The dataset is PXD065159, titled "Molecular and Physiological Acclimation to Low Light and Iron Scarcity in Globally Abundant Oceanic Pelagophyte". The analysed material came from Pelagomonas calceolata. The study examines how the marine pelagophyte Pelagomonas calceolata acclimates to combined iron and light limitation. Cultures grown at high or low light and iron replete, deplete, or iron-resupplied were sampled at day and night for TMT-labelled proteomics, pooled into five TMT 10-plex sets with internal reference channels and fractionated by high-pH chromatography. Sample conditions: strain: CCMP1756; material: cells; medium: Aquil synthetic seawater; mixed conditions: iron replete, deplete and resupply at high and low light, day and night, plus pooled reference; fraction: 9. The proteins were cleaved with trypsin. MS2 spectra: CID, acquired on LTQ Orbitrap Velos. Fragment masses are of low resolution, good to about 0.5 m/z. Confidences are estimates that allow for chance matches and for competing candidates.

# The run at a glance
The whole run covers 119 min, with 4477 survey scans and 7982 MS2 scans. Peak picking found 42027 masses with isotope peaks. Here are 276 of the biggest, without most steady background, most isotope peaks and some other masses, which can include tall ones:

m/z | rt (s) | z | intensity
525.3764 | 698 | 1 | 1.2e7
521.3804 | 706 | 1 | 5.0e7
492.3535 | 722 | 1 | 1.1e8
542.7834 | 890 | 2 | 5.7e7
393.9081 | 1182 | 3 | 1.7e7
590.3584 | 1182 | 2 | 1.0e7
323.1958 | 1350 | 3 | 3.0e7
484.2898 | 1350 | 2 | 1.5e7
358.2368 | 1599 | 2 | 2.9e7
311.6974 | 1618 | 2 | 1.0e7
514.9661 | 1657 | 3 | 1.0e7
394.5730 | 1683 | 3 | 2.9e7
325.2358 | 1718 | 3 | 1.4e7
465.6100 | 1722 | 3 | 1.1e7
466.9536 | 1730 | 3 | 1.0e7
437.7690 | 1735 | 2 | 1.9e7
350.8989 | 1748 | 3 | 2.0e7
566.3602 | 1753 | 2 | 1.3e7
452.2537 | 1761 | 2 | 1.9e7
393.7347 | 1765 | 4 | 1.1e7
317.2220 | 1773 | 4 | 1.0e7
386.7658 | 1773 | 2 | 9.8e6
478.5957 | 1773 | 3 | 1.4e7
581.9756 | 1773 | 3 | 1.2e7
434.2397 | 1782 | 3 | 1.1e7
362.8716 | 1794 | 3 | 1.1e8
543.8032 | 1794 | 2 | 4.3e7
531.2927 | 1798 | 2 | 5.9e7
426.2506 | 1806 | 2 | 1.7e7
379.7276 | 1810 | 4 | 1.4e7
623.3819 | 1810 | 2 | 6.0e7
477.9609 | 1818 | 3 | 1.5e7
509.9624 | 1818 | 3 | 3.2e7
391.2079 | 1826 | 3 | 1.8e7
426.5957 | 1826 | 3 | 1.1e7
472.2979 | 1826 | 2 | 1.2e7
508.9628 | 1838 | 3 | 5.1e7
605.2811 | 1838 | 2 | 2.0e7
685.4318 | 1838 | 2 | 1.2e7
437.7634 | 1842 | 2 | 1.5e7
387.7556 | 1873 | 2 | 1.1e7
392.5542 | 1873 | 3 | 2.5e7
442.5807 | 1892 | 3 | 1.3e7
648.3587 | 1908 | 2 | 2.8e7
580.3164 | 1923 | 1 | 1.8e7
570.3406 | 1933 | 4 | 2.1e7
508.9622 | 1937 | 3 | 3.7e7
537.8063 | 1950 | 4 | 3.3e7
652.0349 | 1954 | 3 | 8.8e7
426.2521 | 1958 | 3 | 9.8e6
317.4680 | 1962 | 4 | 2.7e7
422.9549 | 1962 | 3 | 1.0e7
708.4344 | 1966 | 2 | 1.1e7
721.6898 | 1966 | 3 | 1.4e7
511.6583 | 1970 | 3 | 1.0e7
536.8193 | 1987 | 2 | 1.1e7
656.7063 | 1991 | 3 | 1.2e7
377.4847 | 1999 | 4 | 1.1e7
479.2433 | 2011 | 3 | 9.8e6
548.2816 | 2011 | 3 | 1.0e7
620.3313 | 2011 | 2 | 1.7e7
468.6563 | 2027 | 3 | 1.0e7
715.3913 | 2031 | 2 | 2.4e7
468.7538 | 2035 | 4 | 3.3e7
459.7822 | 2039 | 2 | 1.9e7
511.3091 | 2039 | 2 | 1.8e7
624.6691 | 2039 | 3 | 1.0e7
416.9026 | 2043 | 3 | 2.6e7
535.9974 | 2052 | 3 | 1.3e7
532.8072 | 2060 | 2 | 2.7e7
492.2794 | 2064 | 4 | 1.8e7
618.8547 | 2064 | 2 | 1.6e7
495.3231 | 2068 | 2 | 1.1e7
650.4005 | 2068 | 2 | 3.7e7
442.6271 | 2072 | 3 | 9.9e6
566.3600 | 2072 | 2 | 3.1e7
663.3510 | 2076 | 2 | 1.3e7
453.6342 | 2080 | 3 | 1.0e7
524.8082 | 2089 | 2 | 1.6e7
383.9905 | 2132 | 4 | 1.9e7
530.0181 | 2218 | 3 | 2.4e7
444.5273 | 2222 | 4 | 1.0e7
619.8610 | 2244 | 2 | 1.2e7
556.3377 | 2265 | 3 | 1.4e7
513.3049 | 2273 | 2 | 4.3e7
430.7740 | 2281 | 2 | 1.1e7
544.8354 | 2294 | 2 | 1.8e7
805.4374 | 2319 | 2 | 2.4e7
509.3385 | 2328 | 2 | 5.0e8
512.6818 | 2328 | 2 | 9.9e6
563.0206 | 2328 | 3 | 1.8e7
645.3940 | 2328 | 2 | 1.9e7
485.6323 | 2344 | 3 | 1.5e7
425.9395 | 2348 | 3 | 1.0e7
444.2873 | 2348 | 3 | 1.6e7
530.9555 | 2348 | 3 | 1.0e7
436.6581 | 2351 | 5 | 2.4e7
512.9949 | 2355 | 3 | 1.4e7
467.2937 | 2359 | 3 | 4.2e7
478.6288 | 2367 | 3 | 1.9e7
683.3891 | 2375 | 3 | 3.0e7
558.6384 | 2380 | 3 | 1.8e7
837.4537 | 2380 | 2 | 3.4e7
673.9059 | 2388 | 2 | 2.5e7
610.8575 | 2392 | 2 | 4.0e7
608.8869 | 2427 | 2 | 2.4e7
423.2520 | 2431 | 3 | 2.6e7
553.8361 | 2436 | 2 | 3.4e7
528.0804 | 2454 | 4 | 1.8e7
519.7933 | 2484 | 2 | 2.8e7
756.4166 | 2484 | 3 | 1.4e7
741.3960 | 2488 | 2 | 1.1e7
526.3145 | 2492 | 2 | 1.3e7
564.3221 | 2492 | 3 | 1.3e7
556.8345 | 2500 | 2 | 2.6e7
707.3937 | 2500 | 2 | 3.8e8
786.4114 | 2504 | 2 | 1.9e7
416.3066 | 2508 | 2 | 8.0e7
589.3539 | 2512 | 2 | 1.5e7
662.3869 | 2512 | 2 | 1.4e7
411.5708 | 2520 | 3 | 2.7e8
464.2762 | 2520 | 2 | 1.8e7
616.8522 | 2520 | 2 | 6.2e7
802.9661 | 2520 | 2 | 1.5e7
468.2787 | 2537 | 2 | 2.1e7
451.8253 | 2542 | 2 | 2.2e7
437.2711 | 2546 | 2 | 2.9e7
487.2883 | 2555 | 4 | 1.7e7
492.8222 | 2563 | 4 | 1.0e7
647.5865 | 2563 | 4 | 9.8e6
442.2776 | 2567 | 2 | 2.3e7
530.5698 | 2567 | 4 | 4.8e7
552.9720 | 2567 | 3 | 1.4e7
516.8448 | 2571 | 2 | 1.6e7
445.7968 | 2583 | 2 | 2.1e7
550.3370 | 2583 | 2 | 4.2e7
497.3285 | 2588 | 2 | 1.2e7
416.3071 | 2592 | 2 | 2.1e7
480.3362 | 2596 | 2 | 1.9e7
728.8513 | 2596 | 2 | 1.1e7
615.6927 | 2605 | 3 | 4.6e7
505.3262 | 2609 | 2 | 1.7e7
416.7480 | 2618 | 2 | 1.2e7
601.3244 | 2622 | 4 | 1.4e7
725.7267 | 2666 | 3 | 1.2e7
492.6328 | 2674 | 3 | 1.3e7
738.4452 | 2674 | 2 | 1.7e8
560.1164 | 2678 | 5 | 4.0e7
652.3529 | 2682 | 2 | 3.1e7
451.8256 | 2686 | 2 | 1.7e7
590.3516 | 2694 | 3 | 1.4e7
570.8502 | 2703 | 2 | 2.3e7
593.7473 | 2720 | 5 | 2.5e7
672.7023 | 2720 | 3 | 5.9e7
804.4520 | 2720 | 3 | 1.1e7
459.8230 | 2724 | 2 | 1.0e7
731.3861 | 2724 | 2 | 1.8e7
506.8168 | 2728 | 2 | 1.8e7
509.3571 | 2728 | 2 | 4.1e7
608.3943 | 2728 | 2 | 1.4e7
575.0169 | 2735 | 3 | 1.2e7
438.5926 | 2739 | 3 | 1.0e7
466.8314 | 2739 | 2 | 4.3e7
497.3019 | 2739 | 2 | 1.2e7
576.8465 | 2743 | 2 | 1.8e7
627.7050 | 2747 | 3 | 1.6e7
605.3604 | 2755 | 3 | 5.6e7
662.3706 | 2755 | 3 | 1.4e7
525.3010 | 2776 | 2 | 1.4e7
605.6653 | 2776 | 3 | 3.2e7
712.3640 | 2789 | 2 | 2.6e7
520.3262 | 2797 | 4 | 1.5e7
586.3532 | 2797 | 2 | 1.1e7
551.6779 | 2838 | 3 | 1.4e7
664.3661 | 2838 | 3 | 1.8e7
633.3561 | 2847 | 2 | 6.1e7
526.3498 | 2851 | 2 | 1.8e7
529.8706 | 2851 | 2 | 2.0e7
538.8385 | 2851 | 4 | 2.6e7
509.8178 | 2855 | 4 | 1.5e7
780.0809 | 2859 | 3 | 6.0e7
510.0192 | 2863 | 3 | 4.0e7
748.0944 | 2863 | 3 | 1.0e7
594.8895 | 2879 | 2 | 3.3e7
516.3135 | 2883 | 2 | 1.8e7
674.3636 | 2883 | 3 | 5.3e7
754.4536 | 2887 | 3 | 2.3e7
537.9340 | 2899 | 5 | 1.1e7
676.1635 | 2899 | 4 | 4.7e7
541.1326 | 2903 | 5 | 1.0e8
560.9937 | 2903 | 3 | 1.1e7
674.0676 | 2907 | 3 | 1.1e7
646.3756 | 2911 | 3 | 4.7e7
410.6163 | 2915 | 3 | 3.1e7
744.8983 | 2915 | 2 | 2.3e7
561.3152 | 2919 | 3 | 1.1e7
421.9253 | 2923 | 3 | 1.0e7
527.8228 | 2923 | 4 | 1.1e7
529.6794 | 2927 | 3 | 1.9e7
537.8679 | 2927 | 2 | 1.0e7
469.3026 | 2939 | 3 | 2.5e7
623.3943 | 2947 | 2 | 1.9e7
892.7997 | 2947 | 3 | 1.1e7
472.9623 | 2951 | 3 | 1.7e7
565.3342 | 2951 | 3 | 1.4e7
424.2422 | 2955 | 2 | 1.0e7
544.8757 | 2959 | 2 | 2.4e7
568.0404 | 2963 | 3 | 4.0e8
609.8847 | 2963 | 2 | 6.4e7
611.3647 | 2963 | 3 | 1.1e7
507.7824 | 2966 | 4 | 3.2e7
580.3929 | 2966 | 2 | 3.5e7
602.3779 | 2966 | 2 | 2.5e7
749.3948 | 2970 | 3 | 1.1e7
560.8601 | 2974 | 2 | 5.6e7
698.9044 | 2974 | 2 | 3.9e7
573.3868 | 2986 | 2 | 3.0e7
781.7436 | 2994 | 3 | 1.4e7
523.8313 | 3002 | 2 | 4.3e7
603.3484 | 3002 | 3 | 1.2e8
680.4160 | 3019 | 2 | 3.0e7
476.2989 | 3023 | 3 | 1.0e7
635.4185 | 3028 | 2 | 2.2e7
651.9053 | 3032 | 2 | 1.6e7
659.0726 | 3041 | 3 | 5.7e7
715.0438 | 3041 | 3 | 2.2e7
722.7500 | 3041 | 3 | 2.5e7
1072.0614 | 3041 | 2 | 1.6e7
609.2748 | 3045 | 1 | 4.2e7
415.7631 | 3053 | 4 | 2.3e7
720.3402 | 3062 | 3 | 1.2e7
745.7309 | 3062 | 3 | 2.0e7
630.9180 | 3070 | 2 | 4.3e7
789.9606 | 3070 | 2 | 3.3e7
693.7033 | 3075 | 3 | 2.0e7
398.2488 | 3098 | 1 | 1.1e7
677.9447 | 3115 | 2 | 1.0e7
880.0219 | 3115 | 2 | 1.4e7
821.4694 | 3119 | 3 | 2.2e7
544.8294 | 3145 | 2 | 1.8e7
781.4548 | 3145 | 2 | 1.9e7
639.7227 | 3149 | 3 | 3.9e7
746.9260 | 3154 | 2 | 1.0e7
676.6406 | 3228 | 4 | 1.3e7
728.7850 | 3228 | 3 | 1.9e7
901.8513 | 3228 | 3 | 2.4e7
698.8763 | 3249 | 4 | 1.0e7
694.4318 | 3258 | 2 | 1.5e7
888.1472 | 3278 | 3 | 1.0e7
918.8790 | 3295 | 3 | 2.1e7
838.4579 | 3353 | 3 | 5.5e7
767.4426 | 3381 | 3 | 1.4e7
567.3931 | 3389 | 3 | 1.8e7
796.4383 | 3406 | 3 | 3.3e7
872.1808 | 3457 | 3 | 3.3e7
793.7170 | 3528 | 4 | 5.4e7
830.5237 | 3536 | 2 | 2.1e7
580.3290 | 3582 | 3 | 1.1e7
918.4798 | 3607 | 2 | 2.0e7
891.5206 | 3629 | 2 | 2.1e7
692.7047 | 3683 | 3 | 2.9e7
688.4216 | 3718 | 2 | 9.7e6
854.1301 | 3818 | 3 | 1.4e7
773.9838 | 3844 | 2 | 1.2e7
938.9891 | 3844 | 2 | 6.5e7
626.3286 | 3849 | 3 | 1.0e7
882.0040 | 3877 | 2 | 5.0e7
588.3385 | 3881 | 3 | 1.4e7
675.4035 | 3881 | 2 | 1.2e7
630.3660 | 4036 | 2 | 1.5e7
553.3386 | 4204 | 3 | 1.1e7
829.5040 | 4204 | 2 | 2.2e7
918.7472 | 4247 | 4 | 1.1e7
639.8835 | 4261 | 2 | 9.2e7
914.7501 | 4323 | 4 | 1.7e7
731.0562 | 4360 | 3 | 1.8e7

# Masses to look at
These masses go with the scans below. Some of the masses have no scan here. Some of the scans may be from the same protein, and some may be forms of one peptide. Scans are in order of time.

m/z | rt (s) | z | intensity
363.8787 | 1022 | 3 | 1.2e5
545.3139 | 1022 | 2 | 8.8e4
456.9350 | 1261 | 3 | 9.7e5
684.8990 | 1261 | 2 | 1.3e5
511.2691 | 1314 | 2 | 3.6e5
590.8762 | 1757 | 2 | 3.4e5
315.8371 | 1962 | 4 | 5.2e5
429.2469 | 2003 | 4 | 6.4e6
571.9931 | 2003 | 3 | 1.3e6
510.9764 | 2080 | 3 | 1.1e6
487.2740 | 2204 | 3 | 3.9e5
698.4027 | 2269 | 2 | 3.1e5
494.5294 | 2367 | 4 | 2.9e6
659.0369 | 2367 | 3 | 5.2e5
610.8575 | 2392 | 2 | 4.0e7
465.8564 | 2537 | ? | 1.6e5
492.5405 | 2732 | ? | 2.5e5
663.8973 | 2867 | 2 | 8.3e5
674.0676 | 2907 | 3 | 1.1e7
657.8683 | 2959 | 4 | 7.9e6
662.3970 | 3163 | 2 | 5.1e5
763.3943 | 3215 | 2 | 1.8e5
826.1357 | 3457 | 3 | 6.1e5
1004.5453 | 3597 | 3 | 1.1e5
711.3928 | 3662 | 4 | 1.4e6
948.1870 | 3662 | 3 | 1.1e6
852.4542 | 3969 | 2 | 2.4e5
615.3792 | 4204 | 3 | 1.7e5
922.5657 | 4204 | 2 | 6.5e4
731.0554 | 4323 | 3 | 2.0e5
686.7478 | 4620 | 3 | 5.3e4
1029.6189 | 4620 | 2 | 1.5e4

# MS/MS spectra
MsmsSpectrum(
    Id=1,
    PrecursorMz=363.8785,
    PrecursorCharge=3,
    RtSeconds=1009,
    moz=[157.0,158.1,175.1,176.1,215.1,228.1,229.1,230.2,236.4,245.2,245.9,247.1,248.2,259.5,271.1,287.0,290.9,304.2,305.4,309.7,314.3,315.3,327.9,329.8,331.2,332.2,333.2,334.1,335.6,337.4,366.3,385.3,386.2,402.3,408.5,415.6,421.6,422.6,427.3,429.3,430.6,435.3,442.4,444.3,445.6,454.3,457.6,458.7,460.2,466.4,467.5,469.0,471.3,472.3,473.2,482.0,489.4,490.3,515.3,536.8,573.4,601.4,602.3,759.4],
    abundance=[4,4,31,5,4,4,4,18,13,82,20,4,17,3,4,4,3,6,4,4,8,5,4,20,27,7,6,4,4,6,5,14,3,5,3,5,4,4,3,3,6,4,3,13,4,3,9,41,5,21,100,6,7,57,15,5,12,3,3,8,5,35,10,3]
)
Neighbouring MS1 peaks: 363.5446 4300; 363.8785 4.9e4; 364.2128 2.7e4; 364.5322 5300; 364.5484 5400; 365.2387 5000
Assignments: 175.1 is y1+; 245.2 is y4++; 309.7 is y5++; 314.3 is y2-NH3+; 331.2 is y2+; 366.3 is y6++; 385.3 is y3-NH3+; 386.2 is y3-NH3+ 13C; 402.3 is y3+; 444.3 is a2+; 454.3 is b2-H2O+; 458.7 is b6++; 472.3 is b2+; 473.2 is b2+ 13C; 489.4 is y4+; 490.3 is y4+ 13C; 573.4 is a3+; 601.4 is b3+; 602.3 is b3+ 13C; 759.4 is b5+
Top hit: [TMT6plex]-ELESARR, 95%
Source protein: Nuclear pore protein (PECAL_6P10680, A0A8J2T2I6)

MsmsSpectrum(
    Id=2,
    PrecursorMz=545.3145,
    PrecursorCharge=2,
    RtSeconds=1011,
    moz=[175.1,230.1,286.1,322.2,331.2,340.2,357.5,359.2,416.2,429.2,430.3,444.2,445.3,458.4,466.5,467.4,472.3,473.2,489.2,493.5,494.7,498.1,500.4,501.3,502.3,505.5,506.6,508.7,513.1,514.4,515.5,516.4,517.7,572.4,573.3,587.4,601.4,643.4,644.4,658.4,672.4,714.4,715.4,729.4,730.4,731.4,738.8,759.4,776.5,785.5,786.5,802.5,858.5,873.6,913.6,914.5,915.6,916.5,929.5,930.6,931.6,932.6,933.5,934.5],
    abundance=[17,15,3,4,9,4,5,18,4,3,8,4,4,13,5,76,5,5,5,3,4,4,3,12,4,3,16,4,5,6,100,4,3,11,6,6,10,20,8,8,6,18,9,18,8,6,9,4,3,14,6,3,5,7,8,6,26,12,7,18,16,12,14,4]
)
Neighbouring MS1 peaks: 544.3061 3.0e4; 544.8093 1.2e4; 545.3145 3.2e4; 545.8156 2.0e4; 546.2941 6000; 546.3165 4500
Assignments: 175.1 is y1+; 331.2 is y2+ or a1+; 359.2 is b1+; 458.4 is b6++; 489.2 is y4+; 601.4 is b3+; 714.4 is y6-NH3+; 715.4 is y6-NH3+ 13C; 759.4 is b5+; 915.6 is b6+; 916.5 is b6+ 13C
Top hit: [TMT6plex]-ELESARR, 30%
Source protein: Nuclear pore protein (PECAL_6P10680, A0A8J2T2I6), if the peptide is right

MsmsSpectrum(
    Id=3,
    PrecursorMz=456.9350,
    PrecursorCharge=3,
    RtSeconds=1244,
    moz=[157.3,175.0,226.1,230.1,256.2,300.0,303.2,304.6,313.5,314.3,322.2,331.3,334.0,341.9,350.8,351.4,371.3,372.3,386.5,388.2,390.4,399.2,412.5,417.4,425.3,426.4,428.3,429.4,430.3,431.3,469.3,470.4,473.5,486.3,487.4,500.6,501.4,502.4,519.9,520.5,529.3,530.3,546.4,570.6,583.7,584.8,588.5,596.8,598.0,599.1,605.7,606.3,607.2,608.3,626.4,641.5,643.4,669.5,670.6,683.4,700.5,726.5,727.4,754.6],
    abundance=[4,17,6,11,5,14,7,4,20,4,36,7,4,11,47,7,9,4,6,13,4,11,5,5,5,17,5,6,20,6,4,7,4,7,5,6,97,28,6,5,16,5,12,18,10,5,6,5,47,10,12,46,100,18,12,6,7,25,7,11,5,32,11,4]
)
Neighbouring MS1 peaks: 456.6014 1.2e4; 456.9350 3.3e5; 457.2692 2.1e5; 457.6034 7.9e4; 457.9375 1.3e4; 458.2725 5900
Assignments: 175.0 is y1+; 230.1 is y4++; 303.2 is a1+; 322.2 is y6++; 341.9 is y7-H2O++; 350.8 is y7++; 371.3 is y3-NH3+; 388.2 is y3+; 430.3 is b2+; 431.3 is b2+ 13C; 470.4 is y10++; 501.4 is b3+; 502.4 is b3+ 13C; 529.3 is y5-NH3+; 530.3 is y5-NH3+ 13C; 546.4 is y5+; 598.0 is b11++; 626.4 is y6-NH3+; 643.4 is y6+; 669.5 is b5+; 670.6 is b5+ 13C; 683.4 is y7-NH3+; 700.5 is y7+; 726.5 is b6+; 727.4 is b6+ 13C
Top hit: [TMT6plex]-TVAPAGPSAGRR, 99%
Source protein: Uncharacterized protein (PCAL00307_LOCUS3703, A0A7S4E4A8)

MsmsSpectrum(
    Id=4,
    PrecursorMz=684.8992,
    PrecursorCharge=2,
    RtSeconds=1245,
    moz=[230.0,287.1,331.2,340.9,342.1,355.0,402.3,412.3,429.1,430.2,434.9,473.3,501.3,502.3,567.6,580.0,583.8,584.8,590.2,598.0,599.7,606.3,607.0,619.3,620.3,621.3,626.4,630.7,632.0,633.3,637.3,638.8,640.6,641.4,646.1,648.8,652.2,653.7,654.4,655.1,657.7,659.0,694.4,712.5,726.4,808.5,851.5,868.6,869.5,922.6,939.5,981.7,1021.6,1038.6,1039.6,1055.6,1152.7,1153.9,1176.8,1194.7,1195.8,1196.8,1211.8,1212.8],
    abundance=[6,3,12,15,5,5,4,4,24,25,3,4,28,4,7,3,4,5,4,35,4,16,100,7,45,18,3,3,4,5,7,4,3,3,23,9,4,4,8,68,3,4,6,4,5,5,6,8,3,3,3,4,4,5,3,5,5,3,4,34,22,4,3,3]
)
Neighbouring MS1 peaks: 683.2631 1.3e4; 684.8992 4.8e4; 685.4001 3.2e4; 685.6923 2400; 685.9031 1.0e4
Same neutral mass as scan 3, in a different charge state and at about the same time. Recurring here: scan 3's b2+, b3+, b6+ and b11++.
Assignments: 331.2 is y2+ or b1+; 402.3 is a2+; 412.3 is b2-H2O+; 430.2 is b2+; 473.3 is a3+; 501.3 is b3+; 502.3 is b3+ 13C; 598.0 is b11++; 641.4 is a5+; 726.4 is b6+; 868.6 is y9+; 869.5 is y9+ 13C; 939.5 is y10+; 981.7 is b9+; 1176.8 is b11-H2O+; 1194.7 is b11+; 1195.8 is b11+ 13C
Top hit: [TMT6plex]-TVAPAGPSAGRR, 99%
Source protein: Uncharacterized protein (PCAL00307_LOCUS3703, A0A7S4E4A8)

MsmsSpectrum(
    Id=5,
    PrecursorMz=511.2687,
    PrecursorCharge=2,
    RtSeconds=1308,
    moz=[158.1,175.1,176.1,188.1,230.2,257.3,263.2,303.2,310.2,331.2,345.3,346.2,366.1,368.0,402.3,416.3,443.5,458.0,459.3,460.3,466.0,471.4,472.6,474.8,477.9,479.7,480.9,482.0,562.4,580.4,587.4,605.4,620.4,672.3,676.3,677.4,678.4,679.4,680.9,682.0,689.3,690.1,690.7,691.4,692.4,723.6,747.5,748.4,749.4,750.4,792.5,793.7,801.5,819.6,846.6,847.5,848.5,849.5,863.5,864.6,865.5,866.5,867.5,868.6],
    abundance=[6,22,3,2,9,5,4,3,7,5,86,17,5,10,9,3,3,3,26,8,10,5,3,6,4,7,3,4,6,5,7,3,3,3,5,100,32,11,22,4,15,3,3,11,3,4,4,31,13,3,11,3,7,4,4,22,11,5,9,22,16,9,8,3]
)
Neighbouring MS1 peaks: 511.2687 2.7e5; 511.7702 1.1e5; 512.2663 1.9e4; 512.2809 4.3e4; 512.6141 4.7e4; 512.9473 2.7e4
Assignments: 158.1 is y1-NH3+; 175.1 is y1+; 257.3 is y2-NH3+; 303.2 is a1+; 331.2 is b1+; 345.3 is y3+; 402.3 is b2+; 562.4 is b3+; 620.4 is y5+; 677.4 is b4+; 678.4 is b4+ 13C; 691.4 is y6+; 692.4 is y6+ 13C; 748.4 is b5+; 749.4 is b5+ 13C; 847.5 is b6+; 848.5 is b6+ 13C
Top hit: [TMT6plex]-TAC[Carbamidomethyl]DAVR, 99%
Source protein: Nuclear pore protein (PECAL_6P10680, A0A8J2T2I6)

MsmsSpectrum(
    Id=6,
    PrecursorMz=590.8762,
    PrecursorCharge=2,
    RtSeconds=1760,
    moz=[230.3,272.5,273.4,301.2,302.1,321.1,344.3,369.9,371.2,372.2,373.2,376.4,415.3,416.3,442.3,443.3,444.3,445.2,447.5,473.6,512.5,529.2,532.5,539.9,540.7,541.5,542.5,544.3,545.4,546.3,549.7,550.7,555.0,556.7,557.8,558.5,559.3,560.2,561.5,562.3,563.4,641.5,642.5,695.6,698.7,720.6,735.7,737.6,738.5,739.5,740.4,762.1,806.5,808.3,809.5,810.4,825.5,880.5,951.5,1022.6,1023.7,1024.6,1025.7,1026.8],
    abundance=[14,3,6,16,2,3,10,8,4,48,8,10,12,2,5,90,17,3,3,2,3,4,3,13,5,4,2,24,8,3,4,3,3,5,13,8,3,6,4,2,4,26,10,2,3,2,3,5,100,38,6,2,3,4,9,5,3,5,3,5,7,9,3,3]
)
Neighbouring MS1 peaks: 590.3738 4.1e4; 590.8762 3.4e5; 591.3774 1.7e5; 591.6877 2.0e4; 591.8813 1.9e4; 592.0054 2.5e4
Assignments: 301.2 is b1+; 344.3 is a2+; 372.2 is b2+; 373.2 is b2+ 13C; 376.4 is y1+; 415.3 is a3+; 443.3 is b3+; 444.3 is b3+ 13C; 544.3 is y3+; 545.4 is y3+ 13C; 641.5 is y4+; 642.5 is y4+ 13C; 738.5 is y5+; 739.5 is y5+ 13C; 809.5 is y6+; 810.4 is y6+ 13C; 880.5 is y7+
Top hit: [TMT6plex]-AAAPPPAK[TMT6plex], 99%
Source protein: Uncharacterized protein (PECAL_2P01750, A0A8J2WYT4)

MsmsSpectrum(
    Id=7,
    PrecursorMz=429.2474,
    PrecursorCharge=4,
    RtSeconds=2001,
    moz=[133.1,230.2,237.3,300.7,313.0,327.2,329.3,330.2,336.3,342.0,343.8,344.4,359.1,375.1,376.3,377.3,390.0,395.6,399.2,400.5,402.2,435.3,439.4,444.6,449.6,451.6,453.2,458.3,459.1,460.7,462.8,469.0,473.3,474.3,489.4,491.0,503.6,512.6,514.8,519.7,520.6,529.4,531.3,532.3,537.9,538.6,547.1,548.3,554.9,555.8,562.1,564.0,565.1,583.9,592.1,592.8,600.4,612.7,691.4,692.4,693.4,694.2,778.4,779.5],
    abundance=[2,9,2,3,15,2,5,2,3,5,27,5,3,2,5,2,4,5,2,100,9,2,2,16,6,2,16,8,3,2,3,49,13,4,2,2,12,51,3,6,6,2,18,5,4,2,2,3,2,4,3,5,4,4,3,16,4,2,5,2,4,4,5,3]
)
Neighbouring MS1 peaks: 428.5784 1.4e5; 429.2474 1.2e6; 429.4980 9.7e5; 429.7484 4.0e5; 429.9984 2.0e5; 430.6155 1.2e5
Assignments: 313.0 is y6+++; 329.3 is b1+; 343.8 is y4++; 376.3 is y1+; 400.5 is y5++; 458.3 is b6++; 469.0 is y6++; 473.3 is y2+; 474.3 is y2+ 13C; 503.6 is y7-H2O++; 512.6 is y7++; 514.8 is b7++; 531.3 is b3+; 532.3 is b3+ 13C; 592.8 is y8++; 691.4 is b4+; 692.4 is b4+ 13C; 693.4 is y10++; 778.4 is b5+
Top hit: [TMT6plex]-VAMC[Carbamidomethyl]SHLGRPK[TMT6plex], 99%
Source protein: Phosphoglycerate kinase (PCAL00307_LOCUS12617, A0A7S4E910)

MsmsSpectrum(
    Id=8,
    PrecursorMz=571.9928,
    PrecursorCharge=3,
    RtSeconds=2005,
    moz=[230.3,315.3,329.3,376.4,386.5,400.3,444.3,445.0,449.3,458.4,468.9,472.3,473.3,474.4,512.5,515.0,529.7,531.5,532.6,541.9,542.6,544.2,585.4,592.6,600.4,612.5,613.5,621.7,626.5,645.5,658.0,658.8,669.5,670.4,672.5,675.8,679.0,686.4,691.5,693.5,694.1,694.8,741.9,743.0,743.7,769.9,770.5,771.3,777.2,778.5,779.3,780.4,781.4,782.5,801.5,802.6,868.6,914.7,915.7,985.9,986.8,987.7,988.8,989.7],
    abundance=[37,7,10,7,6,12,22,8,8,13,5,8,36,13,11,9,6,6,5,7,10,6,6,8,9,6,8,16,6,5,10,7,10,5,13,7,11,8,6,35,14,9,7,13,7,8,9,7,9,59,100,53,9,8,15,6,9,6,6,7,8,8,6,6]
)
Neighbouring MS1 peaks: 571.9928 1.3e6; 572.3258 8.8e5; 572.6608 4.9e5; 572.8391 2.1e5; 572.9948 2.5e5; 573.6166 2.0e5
The same neutral mass as scan 7, at another charge and at about the same time. The peaks in common include that scan's b6++, b7++, y1+, y2+, y6++, y7++, y8++ and y10++.
Assignments: 315.3 is y3++; 329.3 is b1+; 376.4 is y1+; 400.3 is b2+ or y5++; 458.4 is b6++; 468.9 is y6++; 473.3 is y2+; 474.4 is y2+ 13C; 512.5 is y7++; 515.0 is b7++; 531.5 is b3+; 592.6 is y8++; 621.7 is b9++; 658.0 is y9++; 669.5 is y4-NH3+; 670.4 is y4-NH3+ 13C; 686.4 is y4+; 691.5 is b4+; 693.5 is y10++; 778.5 is b5+
Top hit: [TMT6plex]-VAMC[Carbamidomethyl]SHLGRPK[TMT6plex], 99%
Source protein: Phosphoglycerate kinase (PCAL00307_LOCUS12617, A0A7S4E910)

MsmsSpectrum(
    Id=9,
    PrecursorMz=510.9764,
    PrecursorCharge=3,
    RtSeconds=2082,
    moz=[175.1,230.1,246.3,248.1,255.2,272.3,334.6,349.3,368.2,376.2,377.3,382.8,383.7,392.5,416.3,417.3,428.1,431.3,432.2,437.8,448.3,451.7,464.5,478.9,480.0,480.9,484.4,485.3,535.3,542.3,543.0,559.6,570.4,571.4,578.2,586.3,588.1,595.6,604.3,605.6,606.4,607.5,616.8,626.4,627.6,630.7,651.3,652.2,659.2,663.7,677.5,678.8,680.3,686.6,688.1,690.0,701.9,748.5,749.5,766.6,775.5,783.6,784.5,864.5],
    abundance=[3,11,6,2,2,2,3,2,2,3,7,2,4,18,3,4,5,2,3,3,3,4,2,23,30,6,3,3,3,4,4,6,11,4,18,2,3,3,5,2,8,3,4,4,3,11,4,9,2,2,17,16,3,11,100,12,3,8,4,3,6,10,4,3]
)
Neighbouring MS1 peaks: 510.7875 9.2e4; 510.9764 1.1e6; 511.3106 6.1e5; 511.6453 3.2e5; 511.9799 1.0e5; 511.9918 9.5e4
Assignments: 255.2 is y2-NH3+; 272.3 is y2+; 349.3 is a1+; 377.3 is b1+; 392.5 is y5++; 448.3 is b2+; 578.2 is y10++; 606.4 is b4+; 607.5 is b4+ 13C; 630.7 is b9++; 677.5 is b5+; 678.8 is b10++; 686.6 is y4+; 748.5 is b6+; 749.5 is b6+ 13C; 783.6 is y5+; 784.5 is y5+ 13C
Top hit: [TMT6plex]-FASAAAPGK[TMT6plex]PR, 99%
Source protein: Nuclear pore protein (PECAL_6P10680, A0A8J2T2I6)

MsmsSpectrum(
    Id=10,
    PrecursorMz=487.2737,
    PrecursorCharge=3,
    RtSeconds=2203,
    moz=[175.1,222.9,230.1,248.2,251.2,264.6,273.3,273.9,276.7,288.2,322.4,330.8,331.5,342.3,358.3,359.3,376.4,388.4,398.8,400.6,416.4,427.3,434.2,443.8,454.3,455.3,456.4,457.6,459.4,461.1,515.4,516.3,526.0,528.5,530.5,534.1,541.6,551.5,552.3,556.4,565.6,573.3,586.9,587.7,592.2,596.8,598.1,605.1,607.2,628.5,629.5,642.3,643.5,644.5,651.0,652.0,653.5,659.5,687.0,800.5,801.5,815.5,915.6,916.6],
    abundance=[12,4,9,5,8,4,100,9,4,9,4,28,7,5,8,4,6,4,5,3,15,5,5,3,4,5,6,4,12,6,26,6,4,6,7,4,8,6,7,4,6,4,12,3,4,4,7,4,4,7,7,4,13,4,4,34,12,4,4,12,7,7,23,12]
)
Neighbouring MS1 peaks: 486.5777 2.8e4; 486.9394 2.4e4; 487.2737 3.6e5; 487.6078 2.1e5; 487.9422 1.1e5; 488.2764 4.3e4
Assignments: 175.1 is y1+; 273.3 is y4++; 288.2 is y2+; 330.8 is y5++; 416.4 is b2+; 515.4 is b3+; 516.3 is b3+ 13C; 551.5 is y10++; 586.9 is b9++; 628.5 is b4+; 643.5 is b10++ or y5-NH3+; 800.5 is b6+; 801.5 is b6+ 13C; 915.6 is b7+; 916.6 is b7+ 13C
Top hit: [TMT6plex]-EGVIGDDTRIR, 99%
Source protein: Phosphoglycerate kinase (PCAL00307_LOCUS12617, A0A7S4E910)

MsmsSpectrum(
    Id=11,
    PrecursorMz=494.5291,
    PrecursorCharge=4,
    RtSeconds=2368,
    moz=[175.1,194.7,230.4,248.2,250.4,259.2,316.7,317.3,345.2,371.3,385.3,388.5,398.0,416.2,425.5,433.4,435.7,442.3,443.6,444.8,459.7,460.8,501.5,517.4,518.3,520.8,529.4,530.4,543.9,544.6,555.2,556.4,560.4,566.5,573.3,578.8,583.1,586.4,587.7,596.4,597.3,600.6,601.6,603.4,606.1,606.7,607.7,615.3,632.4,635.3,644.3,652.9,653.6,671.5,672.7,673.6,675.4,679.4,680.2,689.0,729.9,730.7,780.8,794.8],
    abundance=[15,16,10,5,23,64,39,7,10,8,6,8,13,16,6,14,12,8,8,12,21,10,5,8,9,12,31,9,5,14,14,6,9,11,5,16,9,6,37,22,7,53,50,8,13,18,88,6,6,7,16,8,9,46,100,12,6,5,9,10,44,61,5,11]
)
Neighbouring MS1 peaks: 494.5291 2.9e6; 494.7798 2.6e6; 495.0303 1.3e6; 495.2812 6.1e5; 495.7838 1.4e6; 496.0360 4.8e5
Assignments: 175.1 is y1+; 194.7 is y3++; 259.2 is y4++; 316.7 is y5++; 317.3 is a1+; 345.2 is b1+; 371.3 is y3-NH3+; 416.2 is b2+; 517.4 is y4+; 520.8 is y12+++; 529.4 is b3+; 530.4 is b3+ 13C; 596.4 is y8++; 600.6 is b4+; 606.1 is b8-H2O++; 632.4 is y5+; 652.9 is y9++; 671.5 is b5+; 672.7 is b9++; 729.9 is b10++; 780.8 is y12++; 794.8 is b11++
Top hit: [TMT6plex]-DALAAISK[TMT6plex]DDEGRR, 99%
Source protein: Prefoldin subunit 5 (PCAL00307_LOCUS10092, A0A7S3ZUY5)

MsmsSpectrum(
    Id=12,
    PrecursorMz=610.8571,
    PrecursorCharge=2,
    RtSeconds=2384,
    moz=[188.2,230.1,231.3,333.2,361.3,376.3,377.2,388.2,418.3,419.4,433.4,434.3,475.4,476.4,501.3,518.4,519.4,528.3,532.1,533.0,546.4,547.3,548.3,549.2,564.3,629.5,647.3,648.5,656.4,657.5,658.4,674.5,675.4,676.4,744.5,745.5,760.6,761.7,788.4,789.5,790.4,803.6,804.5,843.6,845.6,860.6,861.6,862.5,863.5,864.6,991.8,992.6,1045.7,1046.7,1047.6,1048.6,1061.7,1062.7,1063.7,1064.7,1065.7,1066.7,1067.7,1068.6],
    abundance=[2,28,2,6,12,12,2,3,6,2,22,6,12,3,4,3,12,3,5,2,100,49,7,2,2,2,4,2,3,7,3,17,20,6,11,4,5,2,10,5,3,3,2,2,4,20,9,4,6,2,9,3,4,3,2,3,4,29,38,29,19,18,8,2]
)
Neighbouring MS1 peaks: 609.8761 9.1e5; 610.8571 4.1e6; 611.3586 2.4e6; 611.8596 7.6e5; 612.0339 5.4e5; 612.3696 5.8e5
Assignments: 333.2 is a1+; 361.3 is b1+; 376.3 is y1+; 377.2 is y1+ 13C; 418.3 is b2+; 419.4 is b2+ 13C; 433.4 is y2+; 434.3 is y2+ 13C; 519.4 is a3+; 528.3 is y3-H2O+; 546.4 is y3+; 674.5 is y4+; 675.4 is b4+; 676.4 is b4+ 13C; 788.4 is b5+; 789.5 is b5+ 13C; 803.6 is y5+; 804.5 is y5+ 13C; 843.6 is y6-NH3+; 845.6 is b6+; 860.6 is y6+; 861.6 is y6+ 13C
Top hit: [TMT6plex]-MGEQLGK[TMT6plex], 99%
Source protein: Phosphoglycerate kinase (PCAL00307_LOCUS12617, A0A7S4E910)

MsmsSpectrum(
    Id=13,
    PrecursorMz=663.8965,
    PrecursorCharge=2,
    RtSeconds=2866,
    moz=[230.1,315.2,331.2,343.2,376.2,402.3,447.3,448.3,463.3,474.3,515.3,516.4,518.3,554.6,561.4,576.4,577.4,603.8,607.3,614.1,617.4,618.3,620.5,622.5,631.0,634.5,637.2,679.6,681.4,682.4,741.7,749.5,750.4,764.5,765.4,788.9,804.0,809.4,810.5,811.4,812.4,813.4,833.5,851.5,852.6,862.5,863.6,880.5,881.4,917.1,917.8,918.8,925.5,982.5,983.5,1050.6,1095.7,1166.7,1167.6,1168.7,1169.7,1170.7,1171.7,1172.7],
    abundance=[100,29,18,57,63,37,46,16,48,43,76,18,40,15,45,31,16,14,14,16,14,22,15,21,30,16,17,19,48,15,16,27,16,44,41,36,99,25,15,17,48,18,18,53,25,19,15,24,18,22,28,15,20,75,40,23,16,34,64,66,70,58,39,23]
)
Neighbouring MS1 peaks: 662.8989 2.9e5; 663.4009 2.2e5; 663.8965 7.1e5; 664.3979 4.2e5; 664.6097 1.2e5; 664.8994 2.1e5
Assignments: 331.2 is b1+; 376.2 is y1+; 402.3 is b2+; 447.3 is y2+; 448.3 is y2+ 13C; 463.3 is y6++; 515.3 is b3+; 516.4 is b3+ 13C; 518.3 is y3+; 618.3 is a4+; 681.4 is y4+; 682.4 is y4+ 13C; 809.4 is b5+; 810.5 is b5+ 13C; 812.4 is y5+; 813.4 is y5+ 13C; 862.5 is b6-H2O+; 880.5 is b6+; 925.5 is y6+
Top hit: [TMT6plex]-TALMYAAK[TMT6plex], 99%
Source protein: Uncharacterized protein (PCAL00307_LOCUS20929, A0A7S4EDD1)

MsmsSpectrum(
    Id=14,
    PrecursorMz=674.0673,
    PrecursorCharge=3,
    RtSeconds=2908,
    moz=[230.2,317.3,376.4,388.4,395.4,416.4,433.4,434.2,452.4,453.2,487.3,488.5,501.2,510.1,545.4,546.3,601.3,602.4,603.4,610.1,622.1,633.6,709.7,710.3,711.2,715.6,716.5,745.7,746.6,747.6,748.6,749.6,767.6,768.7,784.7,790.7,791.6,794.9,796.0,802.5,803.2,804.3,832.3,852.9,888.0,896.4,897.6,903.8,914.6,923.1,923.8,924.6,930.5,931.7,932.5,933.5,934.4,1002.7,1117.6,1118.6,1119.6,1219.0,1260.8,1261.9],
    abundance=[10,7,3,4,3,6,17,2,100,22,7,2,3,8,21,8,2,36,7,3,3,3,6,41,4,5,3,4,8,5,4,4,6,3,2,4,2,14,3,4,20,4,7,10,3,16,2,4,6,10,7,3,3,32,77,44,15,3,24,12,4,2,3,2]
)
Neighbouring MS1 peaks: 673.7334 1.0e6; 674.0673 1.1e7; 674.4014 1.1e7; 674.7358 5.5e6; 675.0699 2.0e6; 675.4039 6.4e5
Assignments: 317.3 is b1+; 376.4 is y1+; 388.4 is a2+; 433.4 is y2+; 434.2 is y2+ 13C; 452.4 is y4++; 487.3 is b3+; 488.5 is b3+ 13C; 510.1 is y5++; 545.4 is y6++; 602.4 is b4+; 603.4 is b4+ 13C; 610.1 is y7++; 710.3 is y9++; 715.6 is b5+; 716.5 is b5+ 13C; 767.6 is y10++; 790.7 is y3+; 791.6 is y3+ 13C; 794.9 is b11++; 802.5 is b6+; 803.2 is y11++; 852.9 is y12++; 903.8 is y4+; 931.7 is b7+; 1002.7 is b8+; 1117.6 is b9+; 1118.6 is b9+ 13C
Top hit: [TMT6plex]-SVADLSEADLK[TMT6plex]GK[TMT6plex], 99%
Source protein: Phosphoglycerate kinase (PCAL00307_LOCUS12617, A0A7S4E910)

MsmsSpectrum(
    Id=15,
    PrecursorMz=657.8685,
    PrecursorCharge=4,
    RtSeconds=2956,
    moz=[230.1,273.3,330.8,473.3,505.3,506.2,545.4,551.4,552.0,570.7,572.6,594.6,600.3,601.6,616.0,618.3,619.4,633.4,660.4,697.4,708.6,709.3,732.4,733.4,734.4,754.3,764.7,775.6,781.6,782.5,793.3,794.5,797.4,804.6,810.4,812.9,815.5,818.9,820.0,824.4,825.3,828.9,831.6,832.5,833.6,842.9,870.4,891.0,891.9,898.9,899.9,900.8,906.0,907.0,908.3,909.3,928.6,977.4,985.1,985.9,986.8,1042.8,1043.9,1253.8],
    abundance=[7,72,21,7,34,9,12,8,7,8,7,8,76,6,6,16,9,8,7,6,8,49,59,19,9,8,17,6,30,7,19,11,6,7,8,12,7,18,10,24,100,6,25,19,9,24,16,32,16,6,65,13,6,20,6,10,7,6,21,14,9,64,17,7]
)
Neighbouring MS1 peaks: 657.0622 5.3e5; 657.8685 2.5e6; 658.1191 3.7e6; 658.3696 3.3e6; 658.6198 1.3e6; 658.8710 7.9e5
Compared with scan 10, the neutral mass is about 1168.65 Da heavier. Shared peaks include that scan's y4++, y5++ and y10++.
Assignments: 273.3 is y4++; 330.8 is y5++; 473.3 is y8++; 505.3 is b2+; 506.2 is b2+ 13C; 545.4 is y4+; 551.4 is y10++; 600.3 is b3-H2O+ or y14+++; 616.0 is y11++; 618.3 is b3+; 633.4 is y15+++; 660.4 is y5+; 732.4 is b4+; 733.4 is b4+ 13C; 764.7 is b9++; 775.6 is y6+; 793.3 is b10++; 815.5 is y7-NH3+; 818.9 is b18+++; 831.6 is b5+; 832.5 is y7+; 833.6 is y7+ 13C; 899.9 is y14++; 985.1 is b14++; 1042.8 is b15++
Top hit: [TMT6plex]-C[Carbamidomethyl]DLNVPIK[TMT6plex]EGVIGDDTRIR, 99%
Source protein: Phosphoglycerate kinase (PCAL00307_LOCUS12617, A0A7S4E910)

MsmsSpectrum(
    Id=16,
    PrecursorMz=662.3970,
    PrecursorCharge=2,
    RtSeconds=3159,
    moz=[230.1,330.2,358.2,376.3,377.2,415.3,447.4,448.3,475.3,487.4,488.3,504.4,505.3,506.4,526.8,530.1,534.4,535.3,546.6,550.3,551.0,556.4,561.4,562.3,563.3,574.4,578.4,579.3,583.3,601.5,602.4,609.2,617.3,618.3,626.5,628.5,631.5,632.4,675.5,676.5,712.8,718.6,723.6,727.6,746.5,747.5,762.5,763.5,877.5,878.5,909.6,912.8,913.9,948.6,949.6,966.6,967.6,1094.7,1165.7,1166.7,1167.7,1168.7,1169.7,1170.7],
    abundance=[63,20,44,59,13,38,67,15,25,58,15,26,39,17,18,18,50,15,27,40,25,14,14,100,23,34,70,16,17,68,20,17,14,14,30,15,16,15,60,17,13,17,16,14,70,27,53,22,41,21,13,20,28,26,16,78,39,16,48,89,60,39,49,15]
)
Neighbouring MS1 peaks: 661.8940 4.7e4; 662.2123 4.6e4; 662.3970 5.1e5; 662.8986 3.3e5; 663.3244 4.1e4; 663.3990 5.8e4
Assignments: 330.2 is a1+; 358.2 is b1+; 376.3 is y1+; 377.2 is y1+ 13C; 415.3 is b2+; 447.4 is y2+; 448.3 is y2+ 13C; 534.4 is a3+; 561.4 is y3-NH3+; 562.3 is b3+; 563.3 is b3+ 13C; 578.4 is y3+; 579.3 is y3+ 13C; 631.5 is y4-H2O+; 675.5 is b4+; 676.5 is b4+ 13C; 746.5 is b5+; 747.5 is b5+ 13C; 762.5 is y5+; 763.5 is y5+ 13C; 877.5 is b6+; 878.5 is b6+ 13C; 909.6 is y6+; 948.6 is b7+; 966.6 is y7+; 967.6 is y7+ 13C
Top hit: [TMT6plex]-QGFLAMAK[TMT6plex], 99%
Source protein: Uncharacterized protein (PECAL_3P08310, A0A8J2SFF2)

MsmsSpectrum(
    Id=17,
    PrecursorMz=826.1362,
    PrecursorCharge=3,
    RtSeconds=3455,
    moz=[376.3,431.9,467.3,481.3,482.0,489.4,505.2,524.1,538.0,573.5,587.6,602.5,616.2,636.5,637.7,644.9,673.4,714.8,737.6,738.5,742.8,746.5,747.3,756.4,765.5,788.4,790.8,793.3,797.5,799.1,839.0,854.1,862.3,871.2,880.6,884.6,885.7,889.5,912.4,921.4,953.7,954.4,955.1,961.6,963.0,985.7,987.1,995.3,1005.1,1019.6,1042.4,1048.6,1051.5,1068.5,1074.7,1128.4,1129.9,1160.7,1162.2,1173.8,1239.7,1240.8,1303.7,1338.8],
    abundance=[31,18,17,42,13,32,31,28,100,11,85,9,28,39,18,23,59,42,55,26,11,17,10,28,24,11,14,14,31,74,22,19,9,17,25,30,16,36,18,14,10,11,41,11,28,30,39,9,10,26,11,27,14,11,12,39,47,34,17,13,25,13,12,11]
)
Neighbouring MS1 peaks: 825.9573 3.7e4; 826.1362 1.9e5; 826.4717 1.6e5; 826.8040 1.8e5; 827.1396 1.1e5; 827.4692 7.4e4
Assignments: 376.3 is y1+; 431.9 is b3++; 481.3 is b4++; 489.4 is y2+; 505.2 is b2+; 538.0 is b5++; 587.6 is b6++; 616.2 is b7++; 636.5 is y3+; 637.7 is y3+ 13C; 673.4 is b9++; 737.6 is y4+; 738.5 is y4+ 13C; 746.5 is b10++; 884.6 is y5+; 885.7 is y5+ 13C; 961.6 is b4+; 985.7 is y6+; 987.1 is y14++; 1051.5 is b15++; 1074.7 is b5+; 1173.8 is b6+; 1303.7 is y10+
Top hit: [TMT6plex]-C[Carbamidomethyl]DK[TMT6plex]VIVGGGM[Oxidation]TFTFLK[TMT6plex], 99%
Source protein: Phosphoglycerate kinase (PCAL00307_LOCUS12617, A0A7S4E910)

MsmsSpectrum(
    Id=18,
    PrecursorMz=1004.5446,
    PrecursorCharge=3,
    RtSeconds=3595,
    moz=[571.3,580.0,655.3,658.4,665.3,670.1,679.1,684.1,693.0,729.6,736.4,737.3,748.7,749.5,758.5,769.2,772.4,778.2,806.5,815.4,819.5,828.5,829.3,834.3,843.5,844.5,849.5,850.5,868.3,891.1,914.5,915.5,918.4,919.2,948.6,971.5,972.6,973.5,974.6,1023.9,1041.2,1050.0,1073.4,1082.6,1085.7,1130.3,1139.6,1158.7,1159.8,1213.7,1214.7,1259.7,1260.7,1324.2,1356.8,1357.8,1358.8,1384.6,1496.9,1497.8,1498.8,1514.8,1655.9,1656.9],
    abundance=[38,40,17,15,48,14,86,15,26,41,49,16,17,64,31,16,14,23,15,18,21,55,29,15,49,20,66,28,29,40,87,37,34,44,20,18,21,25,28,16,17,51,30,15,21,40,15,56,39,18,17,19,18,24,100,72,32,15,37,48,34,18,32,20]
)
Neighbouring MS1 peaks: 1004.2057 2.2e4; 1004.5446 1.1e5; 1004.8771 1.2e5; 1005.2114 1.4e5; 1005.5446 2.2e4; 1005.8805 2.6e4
Assignments: 571.3 is b3+; 580.0 is y8++; 658.4 is b4+; 665.3 is y3+; 679.1 is y10++; 684.1 is b14-H2O++; 693.0 is b14++; 729.6 is y11++; 736.4 is y4+; 737.3 is y4+ 13C; 749.5 is b15++; 772.4 is b6+; 778.2 is b16++; 819.5 is b17-H2O++; 828.5 is b17++; 843.5 is b7+; 844.5 is b7+ 13C; 849.5 is y5+; 850.5 is y5+ 13C; 914.5 is b8+; 915.5 is b8+ 13C; 948.6 is y6+; 973.5 is a9+; 1050.0 is y19++; 1158.7 is y8+; 1159.8 is y8+ 13C; 1213.7 is b11+; 1214.7 is b11+ 13C; 1259.7 is y9+; 1260.7 is y9+ 13C; 1356.8 is y10+; 1357.8 is y10+ 13C; 1384.6 is b14+; 1497.8 is b15+; 1498.8 is b15+ 13C; 1514.8 is y12+; 1655.9 is b17+; 1656.9 is b17+ 13C
Top hit: [TMT6plex]-EIVSGGAASPDGGGLGTPTPLVLAC[Carbamidomethyl]EK[TMT6plex], 99%
Source protein: GH29D-like beta-sandwich domain-containing protein (PECAL_3P23760, A0A8J2WY94)

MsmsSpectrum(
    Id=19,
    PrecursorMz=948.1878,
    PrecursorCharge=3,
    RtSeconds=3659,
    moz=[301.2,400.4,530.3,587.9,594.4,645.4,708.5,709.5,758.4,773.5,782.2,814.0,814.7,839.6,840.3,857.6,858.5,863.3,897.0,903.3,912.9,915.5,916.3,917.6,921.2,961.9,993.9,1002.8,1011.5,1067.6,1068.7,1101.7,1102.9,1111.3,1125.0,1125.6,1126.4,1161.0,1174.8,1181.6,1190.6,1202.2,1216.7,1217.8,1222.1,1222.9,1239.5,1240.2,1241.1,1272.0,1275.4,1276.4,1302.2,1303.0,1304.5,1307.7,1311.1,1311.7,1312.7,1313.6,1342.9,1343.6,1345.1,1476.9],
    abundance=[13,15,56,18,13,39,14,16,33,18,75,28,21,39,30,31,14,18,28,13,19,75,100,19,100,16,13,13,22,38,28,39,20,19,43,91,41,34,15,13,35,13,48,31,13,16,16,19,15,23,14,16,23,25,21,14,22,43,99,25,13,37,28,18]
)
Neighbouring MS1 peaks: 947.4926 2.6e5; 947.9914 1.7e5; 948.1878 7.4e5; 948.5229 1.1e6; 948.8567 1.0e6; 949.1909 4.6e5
Assignments: 301.2 is b1+; 400.4 is b2+; 530.3 is a4+; 594.4 is y3+; 645.4 is b5+; 709.5 is y4+; 758.4 is b6+; 814.0 is y10++; 839.6 is b7-H2O+; 857.6 is b7+; 858.5 is b7+ 13C; 993.9 is y13++; 1067.6 is b16++; 1101.7 is b9+; 1125.0 is b17++; 1161.0 is b18++; 1216.7 is b10+; 1217.8 is b10+ 13C; 1222.1 is y18++; 1272.0 is y19++; 1476.9 is b12+
Top hit: [TMT6plex]-AVGTSLVEDDFIQTAK[TMT6plex]DAM[Oxidation]K[TMT6plex], 99%
Source protein: Phosphoglycerate kinase (PCAL00307_LOCUS12617, A0A7S4E910)

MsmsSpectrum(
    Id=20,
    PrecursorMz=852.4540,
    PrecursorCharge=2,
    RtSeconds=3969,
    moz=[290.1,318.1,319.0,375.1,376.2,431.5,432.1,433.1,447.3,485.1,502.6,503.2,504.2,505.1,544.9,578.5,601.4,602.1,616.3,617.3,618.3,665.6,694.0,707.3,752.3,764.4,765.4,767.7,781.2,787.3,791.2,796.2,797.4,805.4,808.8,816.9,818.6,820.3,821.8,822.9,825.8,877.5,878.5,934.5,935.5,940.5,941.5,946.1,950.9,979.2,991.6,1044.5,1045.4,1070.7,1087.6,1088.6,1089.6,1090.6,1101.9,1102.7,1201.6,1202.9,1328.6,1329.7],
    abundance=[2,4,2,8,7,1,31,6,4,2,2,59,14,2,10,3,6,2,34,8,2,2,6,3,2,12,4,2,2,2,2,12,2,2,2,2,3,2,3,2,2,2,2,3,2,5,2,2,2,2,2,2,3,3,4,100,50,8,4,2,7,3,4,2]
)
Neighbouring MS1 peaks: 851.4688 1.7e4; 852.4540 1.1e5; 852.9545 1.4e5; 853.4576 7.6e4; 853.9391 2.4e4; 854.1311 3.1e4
Assignments: 318.1 is b3+; 375.1 is b4+; 432.1 is b5+; 433.1 is b5+ 13C; 447.3 is y2+; 503.2 is b6+; 504.2 is b6+ 13C; 544.9 is y9++; 601.4 is y10++; 616.3 is b7+; 617.3 is b7+ 13C; 694.0 is y13++; 707.3 is y4+; 764.4 is y5+; 765.4 is y5+ 13C; 796.2 is y15++; 877.5 is y6+; 878.5 is y6+ 13C; 934.5 is y7+; 935.5 is y7+ 13C; 940.5 is b11+; 941.5 is b11+ 13C; 1070.7 is y9-H2O+; 1088.6 is y9+; 1089.6 is y9+ 13C; 1201.6 is y10+; 1328.6 is b15+
Top hit: [Acetyl]-AGFGGALPGGIGEMAK[TMT6plex], 99%
Source protein: CS domain-containing protein (PCAL00307_LOCUS21828, A0A7S4EE28)

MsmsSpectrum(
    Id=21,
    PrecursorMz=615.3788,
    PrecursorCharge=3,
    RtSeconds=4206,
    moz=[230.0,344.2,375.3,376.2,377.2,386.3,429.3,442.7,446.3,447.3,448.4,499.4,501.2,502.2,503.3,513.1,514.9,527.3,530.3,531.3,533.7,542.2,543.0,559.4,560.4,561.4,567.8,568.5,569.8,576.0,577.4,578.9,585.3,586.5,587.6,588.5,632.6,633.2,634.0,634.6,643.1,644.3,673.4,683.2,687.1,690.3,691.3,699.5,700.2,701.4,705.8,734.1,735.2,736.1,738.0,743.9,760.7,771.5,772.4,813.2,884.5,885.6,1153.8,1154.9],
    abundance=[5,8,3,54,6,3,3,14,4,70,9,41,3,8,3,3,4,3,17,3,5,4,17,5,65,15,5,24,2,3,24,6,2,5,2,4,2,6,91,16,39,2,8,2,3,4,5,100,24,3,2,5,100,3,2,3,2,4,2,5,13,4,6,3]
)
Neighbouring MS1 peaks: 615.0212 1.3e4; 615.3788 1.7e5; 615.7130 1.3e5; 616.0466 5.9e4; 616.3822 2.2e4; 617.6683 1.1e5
Assignments: 376.2 is y1+; 377.2 is y1+ 13C; 386.3 is a2+; 442.7 is b7++; 447.3 is y2+; 448.4 is y2+ 13C; 499.4 is b8++; 543.0 is b9++; 560.4 is y3+; 561.4 is y3+ 13C; 577.4 is b10-H2O++; 585.3 is b4+; 634.0 is b11-H2O++; 643.1 is b11++; 673.4 is y4+; 699.5 is b12++; 735.2 is b13++; 771.5 is b6+; 884.5 is b7+; 885.6 is b7+ 13C
Top hit: [TMT6plex]-LAGNDAILSSILAK[TMT6plex], 99%
Source protein: Uncharacterized protein (PCAL00307_LOCUS14632, A0A6S8VY18)

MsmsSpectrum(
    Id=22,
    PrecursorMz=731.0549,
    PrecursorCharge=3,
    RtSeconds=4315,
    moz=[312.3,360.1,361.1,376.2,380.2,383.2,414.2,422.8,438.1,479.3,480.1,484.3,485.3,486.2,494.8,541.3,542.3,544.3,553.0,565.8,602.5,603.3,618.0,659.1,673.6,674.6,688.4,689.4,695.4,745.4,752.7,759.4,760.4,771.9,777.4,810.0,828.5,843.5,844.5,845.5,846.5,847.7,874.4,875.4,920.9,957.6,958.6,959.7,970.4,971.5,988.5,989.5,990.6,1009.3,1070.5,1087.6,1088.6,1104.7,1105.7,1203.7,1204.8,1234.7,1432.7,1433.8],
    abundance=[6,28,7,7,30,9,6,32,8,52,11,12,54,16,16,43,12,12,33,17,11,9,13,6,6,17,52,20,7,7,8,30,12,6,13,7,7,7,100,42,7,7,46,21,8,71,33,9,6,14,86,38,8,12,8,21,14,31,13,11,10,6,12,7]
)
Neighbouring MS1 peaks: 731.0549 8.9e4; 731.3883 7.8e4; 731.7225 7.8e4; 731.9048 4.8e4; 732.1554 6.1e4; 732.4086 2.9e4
Assignments: 312.3 is y2+; 380.2 is y7++; 383.2 is y3+; 414.2 is b2+; 422.8 is b6++; 479.3 is b7++; 484.3 is y4+; 485.3 is b3+; 486.2 is b3+ 13C; 494.8 is y9++; 541.3 is y5+; 542.3 is y5+ 13C; 544.3 is y10++; 553.0 is b8++; 602.5 is b9++; 618.0 is y11++; 674.6 is y12++; 688.4 is y6+; 689.4 is y6+ 13C; 752.7 is b12++; 759.4 is y7+; 760.4 is y7+ 13C; 844.5 is b6+; 845.5 is b6+ 13C; 874.4 is y8+; 875.4 is y8+ 13C; 957.6 is b7+; 958.6 is b7+ 13C; 970.4 is y9-H2O+; 988.5 is y9+; 989.5 is y9+ 13C; 1009.3 is b17++; 1070.5 is y10-NH3+; 1087.6 is y10+; 1088.6 is y10+ 13C; 1104.7 is b8+; 1105.7 is b8+ 13C; 1203.7 is b9+; 1204.8 is b9+ 13C; 1234.7 is y11+; 1432.7 is b11+; 1433.8 is b11+ 13C
Top hit: [TMT6plex]-LAAPFDLFVNDAFGTAHR, 99%
Source protein: Phosphoglycerate kinase (PCAL00307_LOCUS12617, A0A7S4E910)

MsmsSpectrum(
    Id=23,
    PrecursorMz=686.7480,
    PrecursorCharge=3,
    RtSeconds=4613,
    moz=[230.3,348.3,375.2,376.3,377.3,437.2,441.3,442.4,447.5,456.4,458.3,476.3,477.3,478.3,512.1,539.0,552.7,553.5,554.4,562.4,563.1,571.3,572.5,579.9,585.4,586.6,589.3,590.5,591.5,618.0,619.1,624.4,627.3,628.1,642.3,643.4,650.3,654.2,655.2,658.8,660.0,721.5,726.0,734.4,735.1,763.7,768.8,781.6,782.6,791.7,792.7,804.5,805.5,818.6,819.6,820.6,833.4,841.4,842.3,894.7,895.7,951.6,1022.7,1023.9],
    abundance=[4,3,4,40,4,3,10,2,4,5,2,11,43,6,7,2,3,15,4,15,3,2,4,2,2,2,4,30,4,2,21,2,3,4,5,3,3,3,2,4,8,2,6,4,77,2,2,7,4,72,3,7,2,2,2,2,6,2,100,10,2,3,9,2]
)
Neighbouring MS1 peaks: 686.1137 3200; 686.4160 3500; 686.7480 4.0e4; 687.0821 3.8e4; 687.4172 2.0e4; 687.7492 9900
Assignments: 376.3 is y1+; 377.3 is y1+ 13C; 456.4 is b2+; 476.3 is b7++; 477.3 is y2+; 478.3 is y2+ 13C; 553.5 is b3+; 562.4 is b9++; 590.5 is y3+; 591.5 is y3+ 13C; 619.1 is b10-H2O++; 735.1 is b12++; 781.6 is b5+; 791.7 is b13++; 804.5 is y5+; 805.5 is y5+ 13C; 842.3 is b14++; 894.7 is b6+; 895.7 is b6+ 13C; 951.6 is b7+; 1022.7 is b8+; 1023.9 is b8+ 13C
Top hit: [TMT6plex]-LLPEVLGATMDVITK[TMT6plex], 99%
Source protein: Nuclear pore protein (PECAL_6P10680, A0A8J2T2I6)

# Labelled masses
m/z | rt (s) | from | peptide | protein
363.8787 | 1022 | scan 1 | [TMT6plex]-ELESARR | Nuclear pore protein (A0A8J2T2I6)
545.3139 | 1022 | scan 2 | [TMT6plex]-ELESARR (only a guess) | Nuclear pore protein (A0A8J2T2I6), if the peptide is right
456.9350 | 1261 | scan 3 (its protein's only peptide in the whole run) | [TMT6plex]-TVAPAGPSAGRR | Uncharacterized protein (A0A7S4E4A8) (rests on one peptide)
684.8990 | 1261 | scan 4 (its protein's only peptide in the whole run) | [TMT6plex]-TVAPAGPSAGRR | Uncharacterized protein (A0A7S4E4A8) (rests on one peptide)
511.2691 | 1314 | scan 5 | [TMT6plex]-TAC[Carbamidomethyl]DAVR | Nuclear pore protein (A0A8J2T2I6)
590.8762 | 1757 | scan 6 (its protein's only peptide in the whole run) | [TMT6plex]-AAAPPPAK[TMT6plex] | Uncharacterized protein (A0A8J2WYT4) (rests on one peptide)
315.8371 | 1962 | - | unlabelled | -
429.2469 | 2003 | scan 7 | [TMT6plex]-VAMC[Carbamidomethyl]SHLGRPK[TMT6plex] | Phosphoglycerate kinase (A0A7S4E910)
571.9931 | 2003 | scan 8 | [TMT6plex]-VAMC[Carbamidomethyl]SHLGRPK[TMT6plex] | Phosphoglycerate kinase (A0A7S4E910)
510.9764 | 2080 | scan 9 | [TMT6plex]-FASAAAPGK[TMT6plex]PR | Nuclear pore protein (A0A8J2T2I6)
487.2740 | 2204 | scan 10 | [TMT6plex]-EGVIGDDTRIR | Phosphoglycerate kinase (A0A7S4E910)
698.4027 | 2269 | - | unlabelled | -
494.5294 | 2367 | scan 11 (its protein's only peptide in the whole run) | [TMT6plex]-DALAAISK[TMT6plex]DDEGRR | Prefoldin subunit 5 (A0A7S3ZUY5) (rests on one peptide)
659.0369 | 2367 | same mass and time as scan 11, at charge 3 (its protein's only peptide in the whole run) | [TMT6plex]-DALAAISK[TMT6plex]DDEGRR | Prefoldin subunit 5 (A0A7S3ZUY5) (rests on one peptide)
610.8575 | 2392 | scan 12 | [TMT6plex]-MGEQLGK[TMT6plex] | Phosphoglycerate kinase (A0A7S4E910)
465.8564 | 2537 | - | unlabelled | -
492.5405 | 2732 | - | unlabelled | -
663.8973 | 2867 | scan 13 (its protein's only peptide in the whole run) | [TMT6plex]-TALMYAAK[TMT6plex] | Uncharacterized protein (A0A7S4EDD1) (rests on one peptide)
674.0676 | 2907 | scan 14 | [TMT6plex]-SVADLSEADLK[TMT6plex]GK[TMT6plex] | Phosphoglycerate kinase (A0A7S4E910)
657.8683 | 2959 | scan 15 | [TMT6plex]-C[Carbamidomethyl]DLNVPIK[TMT6plex]EGVIGDDTRIR | Phosphoglycerate kinase (A0A7S4E910)
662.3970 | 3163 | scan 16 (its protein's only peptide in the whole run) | [TMT6plex]-QGFLAMAK[TMT6plex] | Uncharacterized protein (A0A8J2SFF2) (rests on one peptide)
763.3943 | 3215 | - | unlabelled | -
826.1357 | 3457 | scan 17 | [TMT6plex]-C[Carbamidomethyl]DK[TMT6plex]VIVGGGM[Oxidation]TFTFLK[TMT6plex] | Phosphoglycerate kinase (A0A7S4E910)
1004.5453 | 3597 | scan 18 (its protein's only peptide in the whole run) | [TMT6plex]-EIVSGGAASPDGGGLGTPTPLVLAC[Carbamidomethyl]EK[TMT6plex] | GH29D-like beta-sandwich domain-containing protein (A0A8J2WY94) (rests on one peptide)
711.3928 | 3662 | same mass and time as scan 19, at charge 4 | [TMT6plex]-AVGTSLVEDDFIQTAK[TMT6plex]DAM[Oxidation]K[TMT6plex] | Phosphoglycerate kinase (A0A7S4E910)
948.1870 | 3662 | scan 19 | [TMT6plex]-AVGTSLVEDDFIQTAK[TMT6plex]DAM[Oxidation]K[TMT6plex] | Phosphoglycerate kinase (A0A7S4E910)
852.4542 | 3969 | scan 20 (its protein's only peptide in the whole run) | [Acetyl]-AGFGGALPGGIGEMAK[TMT6plex] | CS domain-containing protein (A0A7S4EE28) (rests on one peptide)
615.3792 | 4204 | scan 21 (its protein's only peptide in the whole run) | [TMT6plex]-LAGNDAILSSILAK[TMT6plex] | Uncharacterized protein (A0A6S8VY18) (rests on one peptide)
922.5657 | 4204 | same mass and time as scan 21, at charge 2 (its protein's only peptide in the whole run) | [TMT6plex]-LAGNDAILSSILAK[TMT6plex] | Uncharacterized protein (A0A6S8VY18) (rests on one peptide)
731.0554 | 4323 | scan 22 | [TMT6plex]-LAAPFDLFVNDAFGTAHR | Phosphoglycerate kinase (A0A7S4E910)
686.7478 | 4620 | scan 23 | [TMT6plex]-LLPEVLGATMDVITK[TMT6plex] | Nuclear pore protein (A0A8J2T2I6)
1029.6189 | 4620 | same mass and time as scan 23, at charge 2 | [TMT6plex]-LLPEVLGATMDVITK[TMT6plex] | Nuclear pore protein (A0A8J2T2I6)

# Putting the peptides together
- Scans 1, 5, 9 and 23: 4 peptides of Nuclear pore protein (PECAL_6P10680, A0A8J2T2I6). These scans cover residues 254-260, 409-415, 817-831 and 845-855 of its 901 residues. Scan 2 may belong here too.
- Scans 7, 8, 10, 12, 14, 15, 17, 19 and 22: 8 peptides of Phosphoglycerate kinase (PCAL00307_LOCUS12617, A0A7S4E910). These scans cover residues 35-47, 53-71, 87-97, 113-119, 167-184, 246-261 and 266-285 of its 430 residues.